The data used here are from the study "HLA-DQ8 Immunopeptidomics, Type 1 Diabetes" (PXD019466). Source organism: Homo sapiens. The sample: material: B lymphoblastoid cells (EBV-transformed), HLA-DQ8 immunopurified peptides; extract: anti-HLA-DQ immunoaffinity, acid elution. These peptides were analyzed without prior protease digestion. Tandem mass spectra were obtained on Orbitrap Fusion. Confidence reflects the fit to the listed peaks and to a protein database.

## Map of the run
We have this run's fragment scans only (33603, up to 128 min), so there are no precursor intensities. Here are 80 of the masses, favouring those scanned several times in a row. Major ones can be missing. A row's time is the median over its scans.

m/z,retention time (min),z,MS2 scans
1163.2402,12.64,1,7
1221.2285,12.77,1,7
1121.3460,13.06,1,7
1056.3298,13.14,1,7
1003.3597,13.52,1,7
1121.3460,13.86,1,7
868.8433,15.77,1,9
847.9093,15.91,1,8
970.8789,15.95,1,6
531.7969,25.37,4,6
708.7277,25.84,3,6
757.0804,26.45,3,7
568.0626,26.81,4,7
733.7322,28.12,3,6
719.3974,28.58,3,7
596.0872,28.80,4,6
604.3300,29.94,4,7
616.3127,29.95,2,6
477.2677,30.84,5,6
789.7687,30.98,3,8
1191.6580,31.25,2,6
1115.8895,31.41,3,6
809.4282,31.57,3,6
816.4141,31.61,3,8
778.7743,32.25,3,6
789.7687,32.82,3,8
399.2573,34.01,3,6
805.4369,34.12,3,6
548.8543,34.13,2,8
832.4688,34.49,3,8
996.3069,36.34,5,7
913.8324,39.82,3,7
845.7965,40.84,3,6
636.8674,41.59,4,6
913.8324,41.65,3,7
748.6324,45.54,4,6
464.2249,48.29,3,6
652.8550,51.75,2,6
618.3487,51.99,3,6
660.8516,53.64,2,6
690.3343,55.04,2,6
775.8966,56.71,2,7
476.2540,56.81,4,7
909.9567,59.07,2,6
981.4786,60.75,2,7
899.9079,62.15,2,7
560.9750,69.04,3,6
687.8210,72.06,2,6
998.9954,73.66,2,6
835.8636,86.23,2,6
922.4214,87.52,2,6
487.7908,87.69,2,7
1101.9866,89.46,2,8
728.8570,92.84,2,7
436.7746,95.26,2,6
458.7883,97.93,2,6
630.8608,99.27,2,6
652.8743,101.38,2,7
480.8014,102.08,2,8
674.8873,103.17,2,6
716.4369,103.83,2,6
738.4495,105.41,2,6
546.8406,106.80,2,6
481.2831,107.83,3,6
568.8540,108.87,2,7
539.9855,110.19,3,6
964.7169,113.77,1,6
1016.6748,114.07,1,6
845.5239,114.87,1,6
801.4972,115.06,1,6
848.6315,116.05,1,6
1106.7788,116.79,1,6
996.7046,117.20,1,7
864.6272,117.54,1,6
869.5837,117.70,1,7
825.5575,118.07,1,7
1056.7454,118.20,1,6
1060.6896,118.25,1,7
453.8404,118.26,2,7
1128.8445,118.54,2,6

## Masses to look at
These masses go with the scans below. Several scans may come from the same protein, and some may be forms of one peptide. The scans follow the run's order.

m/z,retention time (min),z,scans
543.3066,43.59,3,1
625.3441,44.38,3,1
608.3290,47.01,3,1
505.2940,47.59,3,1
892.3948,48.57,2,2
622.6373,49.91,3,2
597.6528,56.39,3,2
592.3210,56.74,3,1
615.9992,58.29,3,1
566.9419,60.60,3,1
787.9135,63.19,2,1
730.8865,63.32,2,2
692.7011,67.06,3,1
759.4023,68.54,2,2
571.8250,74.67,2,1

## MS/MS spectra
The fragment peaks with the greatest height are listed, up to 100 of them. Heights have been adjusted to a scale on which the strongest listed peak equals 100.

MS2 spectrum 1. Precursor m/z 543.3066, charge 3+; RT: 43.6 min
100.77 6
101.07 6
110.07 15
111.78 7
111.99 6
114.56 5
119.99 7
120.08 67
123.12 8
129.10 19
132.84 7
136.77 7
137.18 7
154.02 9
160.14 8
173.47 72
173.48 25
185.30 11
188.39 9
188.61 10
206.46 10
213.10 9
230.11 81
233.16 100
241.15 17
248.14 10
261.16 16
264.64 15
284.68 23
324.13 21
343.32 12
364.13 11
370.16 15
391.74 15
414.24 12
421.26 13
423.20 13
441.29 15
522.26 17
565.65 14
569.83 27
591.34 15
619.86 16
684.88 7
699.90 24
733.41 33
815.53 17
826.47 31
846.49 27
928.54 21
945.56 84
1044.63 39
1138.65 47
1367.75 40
Proposed peptide: FIEGHVVIPRIHPN 0.99
Source protein: CD44 antigen (CD44, P16070)
Annotated peaks: 230.11 -> y2, 733.41 -> y6, 846.49 -> y7, 945.56 -> y8, 1044.63 -> y9, 591.34 -> y10^2, 619.86 -> y11^2, 1367.75 -> y12, 261.16 -> b2, 699.90 -> b12^2, 928.54 -> y8-NH3, 233.16 -> a2, 324.13 -> int. EGH, 423.20 -> int. EGHV, 110.07 -> imm H, 120.08 -> imm F

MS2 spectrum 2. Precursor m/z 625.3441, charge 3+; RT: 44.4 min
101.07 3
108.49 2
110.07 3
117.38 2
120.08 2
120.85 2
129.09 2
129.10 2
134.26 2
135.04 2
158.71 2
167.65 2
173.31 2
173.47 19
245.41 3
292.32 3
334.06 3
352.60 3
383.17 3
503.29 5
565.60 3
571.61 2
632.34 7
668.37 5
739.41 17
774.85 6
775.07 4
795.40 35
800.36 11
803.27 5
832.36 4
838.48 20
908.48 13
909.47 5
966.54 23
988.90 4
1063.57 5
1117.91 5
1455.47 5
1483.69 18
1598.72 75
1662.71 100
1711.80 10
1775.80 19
Proposed peptide: APTRELAVQIYEEARK 0.90
Source protein: ATP-dependent RNA helicase DDX3X (DDX3X, O00571) (or a close relative)
Annotated peaks: 503.29 -> y4, 632.34 -> y5, 795.40 -> y6, 908.48 -> y7, 668.37 -> b6, 739.41 -> b7, 838.48 -> b8, 966.54 -> b9, 129.10 -> y1-H2O, 101.07 -> imm Q

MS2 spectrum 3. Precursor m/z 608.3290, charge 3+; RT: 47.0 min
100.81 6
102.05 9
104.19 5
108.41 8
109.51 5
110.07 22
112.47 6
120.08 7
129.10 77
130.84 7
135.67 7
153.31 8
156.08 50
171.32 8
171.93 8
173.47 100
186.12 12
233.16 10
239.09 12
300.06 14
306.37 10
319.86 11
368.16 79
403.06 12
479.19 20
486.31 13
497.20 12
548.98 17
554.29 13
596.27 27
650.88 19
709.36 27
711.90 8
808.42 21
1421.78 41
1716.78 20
Proposed peptide: ESGKPFKIQVLVEPDH 0.90
Source protein: Galectin-3 (LGALS3, P17931)
Annotated peaks: 156.08 -> y1, 368.16 -> y3, 497.20 -> y4, 596.27 -> y5, 709.36 -> y6, 808.42 -> y7, 1421.78 -> y12, 479.19 -> y4-H2O, 102.05 -> a1, 186.12 -> int. GK, 486.31 -> int. PFKI, 110.07 -> imm H, 120.08 -> imm F

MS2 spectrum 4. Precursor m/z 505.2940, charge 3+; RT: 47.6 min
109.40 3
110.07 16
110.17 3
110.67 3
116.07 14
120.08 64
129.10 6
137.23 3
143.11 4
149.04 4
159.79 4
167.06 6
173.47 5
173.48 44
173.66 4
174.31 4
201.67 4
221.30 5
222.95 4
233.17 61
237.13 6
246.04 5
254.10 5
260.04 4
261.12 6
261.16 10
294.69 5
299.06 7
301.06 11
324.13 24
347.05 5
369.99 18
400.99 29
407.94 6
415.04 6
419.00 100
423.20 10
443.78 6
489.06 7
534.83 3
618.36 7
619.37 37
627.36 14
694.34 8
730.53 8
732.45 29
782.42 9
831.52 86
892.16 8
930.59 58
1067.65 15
Against scan 1, this peptide measures about 114.04 Da lighter. Recurring here: that scan's b2. Moved by the same mass: scan 1's y2 to 116.07 (y1 here), y6 to 619.37 (y5 here), y7 to 732.45 (y6 here), y8 to 831.52 (y7 here), y9 to 930.59 (y8 here).
Proposed peptide: FIEGHVVIPRIHP 0.99
Source protein: CD44 antigen (CD44, P16070)
Annotated peaks: 116.07 -> y1, 619.37 -> y5, 732.45 -> y6, 831.52 -> y7, 930.59 -> y8, 1067.65 -> y9, 627.36 -> y11^2, 261.16 -> b2, 782.42 -> b7, 618.36 -> y11-H2O^2, 233.17 -> a2, 237.13 -> int. HV, 324.13 -> int. EGH, 423.20 -> int. EGHV, 110.07 -> imm H, 120.08 -> imm F

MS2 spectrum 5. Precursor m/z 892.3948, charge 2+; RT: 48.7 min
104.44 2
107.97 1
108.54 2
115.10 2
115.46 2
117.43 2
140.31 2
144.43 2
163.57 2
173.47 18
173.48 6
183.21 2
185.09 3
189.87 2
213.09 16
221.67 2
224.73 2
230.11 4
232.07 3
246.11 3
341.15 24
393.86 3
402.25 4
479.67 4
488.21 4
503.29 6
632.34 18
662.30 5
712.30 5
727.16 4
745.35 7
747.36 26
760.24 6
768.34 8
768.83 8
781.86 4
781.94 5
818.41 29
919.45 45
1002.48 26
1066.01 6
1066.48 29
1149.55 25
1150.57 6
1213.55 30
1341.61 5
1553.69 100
Proposed peptide: ETPDQFM(+15.99)TADETRNL 0.99
Source protein: CD44 antigen (CD44, P16070)
Annotated peaks: 402.25 -> y3, 503.29 -> y4, 632.34 -> y5, 747.36 -> y6, 919.45 -> y8, 1066.48 -> y9, 1213.55 -> y10, 1341.61 -> y11, 1553.69 -> y13, 1002.48 -> y9-CH4SO, 1149.55 -> y10-CH4SO, 662.30 -> y11-H2O^2, 768.34 -> y13-H2O^2, 768.83 -> y13-NH3^2, 213.09 -> b2-H2O, 341.15 -> int. PDQ, 488.21 -> int. PDQF

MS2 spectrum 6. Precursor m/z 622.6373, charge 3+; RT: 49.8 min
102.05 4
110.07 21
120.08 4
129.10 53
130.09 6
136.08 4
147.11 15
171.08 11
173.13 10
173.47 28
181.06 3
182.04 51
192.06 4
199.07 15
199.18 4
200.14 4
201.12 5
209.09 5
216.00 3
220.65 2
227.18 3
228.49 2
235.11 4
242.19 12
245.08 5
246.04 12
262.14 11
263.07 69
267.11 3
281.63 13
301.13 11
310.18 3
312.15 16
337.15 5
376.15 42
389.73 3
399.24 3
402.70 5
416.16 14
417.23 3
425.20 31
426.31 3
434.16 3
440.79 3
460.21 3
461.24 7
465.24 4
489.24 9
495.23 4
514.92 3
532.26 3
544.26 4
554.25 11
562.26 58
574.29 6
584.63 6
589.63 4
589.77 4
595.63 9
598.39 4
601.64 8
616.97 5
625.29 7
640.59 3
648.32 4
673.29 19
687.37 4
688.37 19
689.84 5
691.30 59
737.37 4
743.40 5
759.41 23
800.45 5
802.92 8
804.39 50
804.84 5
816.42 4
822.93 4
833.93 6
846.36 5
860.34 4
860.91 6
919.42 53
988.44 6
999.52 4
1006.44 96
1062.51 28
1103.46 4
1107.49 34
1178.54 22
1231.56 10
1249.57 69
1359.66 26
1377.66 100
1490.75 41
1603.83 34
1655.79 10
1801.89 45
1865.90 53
Proposed peptide: DM(+15.99)LIKAATSDLEHYDK 0.99
Source protein: Nucleobindin-2 (NUCB2, P80303)
Annotated peaks: 147.11 -> y1, 262.14 -> y2, 425.20 -> y3, 562.26 -> y4, 281.63 -> y4^2, 691.30 -> y5, 804.39 -> y6, 402.70 -> y6^2, 919.42 -> y7, 460.21 -> y7^2, 1006.44 -> y8, 1107.49 -> y9, 554.25 -> y9^2, 1178.54 -> y10, 589.77 -> y10^2, 1249.57 -> y11, 625.29 -> y11^2, 1377.66 -> y12, 1490.75 -> y13, 1603.83 -> y14, 263.07 -> b2, 376.15 -> b3, 489.24 -> b4, 688.37 -> b6, 759.41 -> b7, 1062.51 -> b10, 129.10 -> y1-H2O, 130.09 -> y1-NH3, 673.29 -> y5-H2O, 337.15 -> y5-H2O^2, 988.44 -> y8-H2O, 1231.56 -> y11-H2O, 1359.66 -> y12-H2O, 199.07 -> b2-CH4SO, 312.15 -> b3-CH4SO, 465.24 -> b9-H2O^2, 1655.79 -> b15-CH4SO, 461.24 -> a4, 616.97 -> precursor-NH3^3, 1865.90 -> precursor, 199.18 -> int. LI-CO, 200.14 -> int. KA, 227.18 -> int. LI, 242.19 -> int. IK, 267.11 -> int. EH, 301.13 -> int. HY, 416.16 -> int. HYD, 426.31 -> int. LIKA, 102.05 -> imm E, 110.07 -> imm H, 136.08 -> imm Y

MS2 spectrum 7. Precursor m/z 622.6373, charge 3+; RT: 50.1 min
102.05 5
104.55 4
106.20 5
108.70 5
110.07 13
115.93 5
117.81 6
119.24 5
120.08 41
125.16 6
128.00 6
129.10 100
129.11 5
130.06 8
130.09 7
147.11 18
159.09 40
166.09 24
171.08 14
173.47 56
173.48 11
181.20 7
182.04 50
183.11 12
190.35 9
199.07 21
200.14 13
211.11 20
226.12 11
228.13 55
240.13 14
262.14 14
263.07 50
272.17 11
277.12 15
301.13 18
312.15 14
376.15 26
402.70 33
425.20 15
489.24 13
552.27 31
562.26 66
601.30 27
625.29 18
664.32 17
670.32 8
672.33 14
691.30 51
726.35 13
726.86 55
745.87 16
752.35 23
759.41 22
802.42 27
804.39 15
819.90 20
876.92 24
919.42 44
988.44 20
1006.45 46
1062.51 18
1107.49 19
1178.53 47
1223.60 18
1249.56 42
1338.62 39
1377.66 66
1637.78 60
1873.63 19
Same precursor as scan 6 and at about the same time. Recurring here: scan 6's y6^2, y7, y8, y9, y10, y11, y11^2 and y12.
Proposed peptide: DM(+15.99)LIKAATSDLEHYDK 0.99
Source protein: Nucleobindin-2 (NUCB2, P80303)
Annotated peaks: 147.11 -> y1, 262.14 -> y2, 425.20 -> y3, 562.26 -> y4, 691.30 -> y5, 804.39 -> y6, 402.70 -> y6^2, 919.42 -> y7, 1006.45 -> y8, 1107.49 -> y9, 1178.53 -> y10, 1249.56 -> y11, 625.29 -> y11^2, 1377.66 -> y12, 745.87 -> y13^2, 802.42 -> y14^2, 263.07 -> b2, 376.15 -> b3, 489.24 -> b4, 759.41 -> b7, 1062.51 -> b10, 129.10 -> y1-H2O, 130.09 -> y1-NH3, 988.44 -> y8-H2O, 199.07 -> b2-CH4SO, 312.15 -> b3-CH4SO, 601.30 -> precursor-CH4SO^3, 200.14 -> int. KA, 301.13 -> int. HY, 102.05 -> imm E, 110.07 -> imm H

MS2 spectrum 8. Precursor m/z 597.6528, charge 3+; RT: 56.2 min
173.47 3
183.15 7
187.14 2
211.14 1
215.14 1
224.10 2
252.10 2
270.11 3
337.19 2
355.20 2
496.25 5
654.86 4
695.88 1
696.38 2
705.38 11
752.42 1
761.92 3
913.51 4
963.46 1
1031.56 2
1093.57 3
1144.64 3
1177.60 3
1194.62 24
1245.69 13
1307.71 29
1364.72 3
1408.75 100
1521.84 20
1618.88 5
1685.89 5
Proposed peptide: DGPITITIVNRDGTRY 0.90
Source protein: CD44 antigen (CD44, P16070)
Annotated peaks: 496.25 -> y4, 1093.57 -> y9, 1194.62 -> y10, 1307.71 -> y11, 1408.75 -> y12, 1521.84 -> y13, 1618.88 -> y14, 270.11 -> b3, 963.46 -> y8-NH3, 1177.60 -> y10-NH3, 695.88 -> y12-H2O^2, 752.42 -> y13-H2O^2, 252.10 -> b3-H2O, 183.15 -> int. PI-CO, 187.14 -> int. IT-CO, 211.14 -> int. PI, 215.14 -> int. IT

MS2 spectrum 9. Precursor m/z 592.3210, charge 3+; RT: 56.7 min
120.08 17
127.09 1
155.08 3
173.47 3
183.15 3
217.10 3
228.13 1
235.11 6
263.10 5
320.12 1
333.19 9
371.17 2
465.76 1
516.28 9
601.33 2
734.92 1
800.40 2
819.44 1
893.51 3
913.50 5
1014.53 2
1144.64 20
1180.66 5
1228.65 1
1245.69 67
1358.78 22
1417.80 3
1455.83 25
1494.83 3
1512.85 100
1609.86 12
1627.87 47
Proposed peptide: FDGPITITIVNRDGTR 0.99
Source protein: CD44 antigen (CD44, P16070)
Annotated peaks: 333.19 -> y3, 465.76 -> y8^2, 516.28 -> y9^2, 1144.64 -> y10, 1245.69 -> y11, 1358.78 -> y12, 1455.83 -> y13, 1512.85 -> y14, 1627.87 -> y15, 263.10 -> b2, 320.12 -> b3, 800.40 -> y7-NH3, 1014.53 -> y9-NH3, 1494.83 -> y14-H2O, 1609.86 -> y15-H2O, 235.11 -> a2, 127.09 -> int. GP-CO, 155.08 -> int. GP, 120.08 -> imm F

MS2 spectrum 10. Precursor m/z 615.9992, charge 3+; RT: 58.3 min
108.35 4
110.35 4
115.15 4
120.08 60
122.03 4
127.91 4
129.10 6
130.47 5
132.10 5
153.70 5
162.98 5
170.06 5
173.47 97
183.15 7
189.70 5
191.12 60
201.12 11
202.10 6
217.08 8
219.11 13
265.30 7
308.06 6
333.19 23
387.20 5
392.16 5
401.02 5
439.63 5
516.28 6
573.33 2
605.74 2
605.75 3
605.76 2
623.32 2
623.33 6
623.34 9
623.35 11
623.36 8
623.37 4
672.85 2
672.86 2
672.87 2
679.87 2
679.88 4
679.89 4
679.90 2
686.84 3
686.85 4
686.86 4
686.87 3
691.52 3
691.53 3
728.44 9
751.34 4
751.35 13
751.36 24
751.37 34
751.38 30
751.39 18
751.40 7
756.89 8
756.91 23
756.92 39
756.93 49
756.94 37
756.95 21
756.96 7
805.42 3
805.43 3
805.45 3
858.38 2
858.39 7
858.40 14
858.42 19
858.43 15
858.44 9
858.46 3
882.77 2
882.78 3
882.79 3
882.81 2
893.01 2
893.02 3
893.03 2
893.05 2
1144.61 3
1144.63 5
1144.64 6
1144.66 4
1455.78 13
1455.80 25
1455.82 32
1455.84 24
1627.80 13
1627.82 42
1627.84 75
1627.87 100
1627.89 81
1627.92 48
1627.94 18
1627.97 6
Against scan 9, the neutral mass is about 71.03 Da heavier. Recurring here: that scan's y3, y9^2, y10, y13 and y15.
Proposed peptide: AFDGPITITIVNRDGTR 0.99
Source protein: CD44 antigen (CD44, P16070)
Annotated peaks: 333.19 -> y3, 516.28 -> y9^2, 1144.64 -> y10, 623.35 -> y11^2, 679.89 -> y12^2, 1455.82 -> y13, 756.93 -> y14^2, 1627.87 -> y15, 219.11 -> b2, 805.43 -> y15-H2O^2, 191.12 -> a2, 120.08 -> imm F

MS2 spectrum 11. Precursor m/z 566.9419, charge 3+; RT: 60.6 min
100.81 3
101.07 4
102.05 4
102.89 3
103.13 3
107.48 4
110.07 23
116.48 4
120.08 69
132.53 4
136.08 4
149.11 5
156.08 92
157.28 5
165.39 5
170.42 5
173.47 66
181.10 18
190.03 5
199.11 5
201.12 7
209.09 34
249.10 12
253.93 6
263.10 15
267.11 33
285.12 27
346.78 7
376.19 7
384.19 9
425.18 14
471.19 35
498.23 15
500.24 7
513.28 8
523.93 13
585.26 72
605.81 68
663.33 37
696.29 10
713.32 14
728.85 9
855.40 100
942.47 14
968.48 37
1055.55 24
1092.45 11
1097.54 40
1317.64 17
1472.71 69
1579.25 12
Proposed peptide: EPFDIRDLQSNVEH 0.99
Source protein: ATP-dependent 6-phosphofructokinase, platelet type (PFKP, Q01813)
Annotated peaks: 156.08 -> y1, 285.12 -> y2, 384.19 -> y3, 498.23 -> y4, 585.26 -> y5, 713.32 -> y6, 1097.54 -> y9, 605.81 -> y10^2, 663.33 -> y11^2, 1472.71 -> y12, 523.93 -> y13^3, 267.11 -> y2-H2O, 696.29 -> y6-NH3, 209.09 -> b2-H2O, 471.19 -> b4-H2O, 855.40 -> b7-H2O, 968.48 -> b8-H2O, 102.05 -> a1, 199.11 -> a2, 263.10 -> int. FD, 376.19 -> int. FDI, 513.28 -> int. RDLQ, 101.07 -> imm Q, 110.07 -> imm H, 120.08 -> imm F

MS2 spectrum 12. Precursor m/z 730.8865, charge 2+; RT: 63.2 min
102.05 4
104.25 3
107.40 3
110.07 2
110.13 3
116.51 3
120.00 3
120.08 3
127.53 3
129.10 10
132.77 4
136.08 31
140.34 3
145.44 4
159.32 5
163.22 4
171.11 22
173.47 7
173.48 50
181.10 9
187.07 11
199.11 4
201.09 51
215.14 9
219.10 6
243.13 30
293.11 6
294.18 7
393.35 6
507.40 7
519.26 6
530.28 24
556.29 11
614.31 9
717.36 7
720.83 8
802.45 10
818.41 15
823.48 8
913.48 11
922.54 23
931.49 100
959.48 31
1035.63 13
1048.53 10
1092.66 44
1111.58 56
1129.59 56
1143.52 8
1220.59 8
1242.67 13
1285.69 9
Proposed peptide: IGLEGKGFEPTLEA 0.90
Source protein: Apolipoprotein B-100 (APOB, P04114)
Annotated peaks: 219.10 -> y2, 530.28 -> y5, 1048.53 -> y10, 171.11 -> b2, 802.45 -> b8, 931.49 -> b9, 1129.59 -> b11, 1242.67 -> b12, 201.09 -> y2-H2O, 913.48 -> b9-H2O, 1111.58 -> b11-H2O, 556.29 -> b11-H2O^2, 181.10 -> int. PT-H2O, 187.07 -> int. EG, 199.11 -> int. PT, 215.14 -> int. TL, 243.13 -> int. LE, 102.05 -> imm E, 120.08 -> imm F

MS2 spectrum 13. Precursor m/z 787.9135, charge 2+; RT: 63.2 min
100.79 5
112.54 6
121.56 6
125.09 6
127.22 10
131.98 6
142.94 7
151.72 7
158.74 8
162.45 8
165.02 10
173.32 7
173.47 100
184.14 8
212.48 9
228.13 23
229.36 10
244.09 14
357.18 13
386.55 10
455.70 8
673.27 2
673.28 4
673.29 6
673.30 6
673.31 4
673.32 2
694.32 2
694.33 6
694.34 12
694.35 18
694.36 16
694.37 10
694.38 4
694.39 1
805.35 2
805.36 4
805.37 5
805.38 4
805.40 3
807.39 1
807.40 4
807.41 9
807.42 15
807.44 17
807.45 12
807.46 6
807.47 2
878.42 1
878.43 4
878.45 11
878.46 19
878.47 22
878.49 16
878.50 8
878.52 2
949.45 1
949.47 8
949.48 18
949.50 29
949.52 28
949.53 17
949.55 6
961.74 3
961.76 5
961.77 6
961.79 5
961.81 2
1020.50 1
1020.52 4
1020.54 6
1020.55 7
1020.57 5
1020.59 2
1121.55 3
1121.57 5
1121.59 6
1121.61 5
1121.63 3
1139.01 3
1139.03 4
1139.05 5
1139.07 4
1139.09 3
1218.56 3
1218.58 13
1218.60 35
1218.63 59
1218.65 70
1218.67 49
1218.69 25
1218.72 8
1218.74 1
Proposed peptide: INEPTAAAIAYGLDR 0.99
Source protein: Heat shock 70 kDa protein 1A (HSPA1A, P0DMV8) (or a close relative)
Annotated peaks: 694.35 -> y6, 807.44 -> y7, 878.47 -> y8, 949.52 -> y9, 1020.55 -> y10, 1121.59 -> y11, 1218.65 -> y12, 228.13 -> b2, 357.18 -> b3

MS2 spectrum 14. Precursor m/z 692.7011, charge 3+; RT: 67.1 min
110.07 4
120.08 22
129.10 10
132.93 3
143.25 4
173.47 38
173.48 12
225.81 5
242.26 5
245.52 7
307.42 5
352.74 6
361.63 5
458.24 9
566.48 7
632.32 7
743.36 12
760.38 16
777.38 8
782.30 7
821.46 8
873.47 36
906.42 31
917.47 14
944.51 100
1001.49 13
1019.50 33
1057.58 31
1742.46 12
Proposed peptide: ELKEYENIIALQENELK 0.90
Source protein: Nucleobindin-2 (NUCB2, P80303)
Annotated peaks: 632.32 -> y5, 760.38 -> y6, 873.47 -> y7, 944.51 -> y8, 1057.58 -> y9, 906.42 -> b7, 1019.50 -> b8, 129.10 -> y1-H2O, 743.36 -> y6-NH3, 1001.49 -> b8-H2O

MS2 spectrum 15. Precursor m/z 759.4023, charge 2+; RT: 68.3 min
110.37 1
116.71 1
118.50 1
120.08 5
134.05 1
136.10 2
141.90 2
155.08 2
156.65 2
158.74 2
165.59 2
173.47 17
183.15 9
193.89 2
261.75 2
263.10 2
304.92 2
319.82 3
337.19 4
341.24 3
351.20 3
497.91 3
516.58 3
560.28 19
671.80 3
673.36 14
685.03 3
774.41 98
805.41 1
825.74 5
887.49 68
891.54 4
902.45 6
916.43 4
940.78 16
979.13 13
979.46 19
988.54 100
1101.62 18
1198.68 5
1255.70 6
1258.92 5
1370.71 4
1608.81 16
Relative to scan 9, this peptide measures about 257.15 Da lighter. Shared peaks include scan 9's b2. Moved by the same mass: that scan's y10 to 887.49 (y8 here), y11 to 988.54 (y9 here), y12 to 1101.62 (y10 here), y13 to 1198.68 (y11 here), y14 to 1255.70 (y12 here).
Proposed peptide: FDGPITITIVNRDG 0.99
Source protein: CD44 antigen (CD44, P16070)
Annotated peaks: 560.28 -> y5, 673.36 -> y6, 774.41 -> y7, 887.49 -> y8, 988.54 -> y9, 1101.62 -> y10, 1198.68 -> y11, 1255.70 -> y12, 1370.71 -> y13, 263.10 -> b2, 155.08 -> int. GP, 120.08 -> imm F

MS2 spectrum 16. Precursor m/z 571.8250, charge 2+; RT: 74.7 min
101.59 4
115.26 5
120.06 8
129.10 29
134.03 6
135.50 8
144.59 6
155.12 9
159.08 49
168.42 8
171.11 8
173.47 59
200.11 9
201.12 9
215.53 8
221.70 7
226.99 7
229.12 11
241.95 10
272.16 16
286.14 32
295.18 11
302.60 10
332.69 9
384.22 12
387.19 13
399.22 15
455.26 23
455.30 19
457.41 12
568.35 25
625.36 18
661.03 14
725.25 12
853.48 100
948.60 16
Proposed peptide: (+42.01)-AKAAAIGIDLGT 0.99
Source protein: Heat shock 70 kDa protein 1A (HSPA1A, P0DMV8)
Annotated peaks: 120.06 -> y1, 384.22 -> b4, 455.26 -> b5, 568.35 -> b6, 625.36 -> b7, 853.48 -> b9, 159.08 -> y2-H2O, 272.16 -> y3-H2O, 387.19 -> y4-H2O, 295.18 -> b3-H2O, 171.11 -> int. IG, 201.12 -> int. ID-CO, 229.12 -> int. ID, 286.14 -> int. GID, 399.22 -> int. IGID

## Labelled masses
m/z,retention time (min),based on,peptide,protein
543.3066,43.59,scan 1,FIEGHVVIPRIHPN,CD44
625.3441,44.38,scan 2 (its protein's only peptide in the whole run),APTRELAVQIYEEARK,DDX3X (or a close relative) (rests on one peptide)
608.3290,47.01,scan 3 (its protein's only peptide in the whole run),ESGKPFKIQVLVEPDH,LGALS3 (rests on one peptide)
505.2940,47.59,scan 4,FIEGHVVIPRIHP,CD44
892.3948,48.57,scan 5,ETPDQFM(+15.99)TADETRNL,CD44
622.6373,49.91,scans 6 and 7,DM(+15.99)LIKAATSDLEHYDK,NUCB2
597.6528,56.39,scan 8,DGPITITIVNRDGTRY,CD44
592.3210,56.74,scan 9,FDGPITITIVNRDGTR,CD44
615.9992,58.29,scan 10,AFDGPITITIVNRDGTR,CD44
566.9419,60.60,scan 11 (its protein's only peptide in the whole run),EPFDIRDLQSNVEH,PFKP (rests on one peptide)
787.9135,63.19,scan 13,INEPTAAAIAYGLDR,HSPA1A (or a close relative)
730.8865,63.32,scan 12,IGLEGKGFEPTLEA,APOB
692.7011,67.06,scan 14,ELKEYENIIALQENELK,NUCB2
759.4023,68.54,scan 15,FDGPITITIVNRDG,CD44
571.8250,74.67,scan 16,(+42.01)-AKAAAIGIDLGT,HSPA1A

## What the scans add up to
- Scans 1, 4, 5, 8, 9, 10 and 15: 7 peptides of CD44 antigen (CD44, P16070). These scans cover residues 81-94, 138-155 and 719-733 of its 742 residues.
- Scans 6, 7 and 14: 2 peptides of Nucleobindin-2 (NUCB2, P80303). These scans cover residues 156-171 and 346-362 of its 420 residues.
- Scans 13 and 16: 2 peptides of Heat shock 70 kDa protein 1A (HSPA1A, P0DMV8). These scans cover residues 2-13 and 173-187 of its 641 residues. 1 of the peptides could also come from a close relative.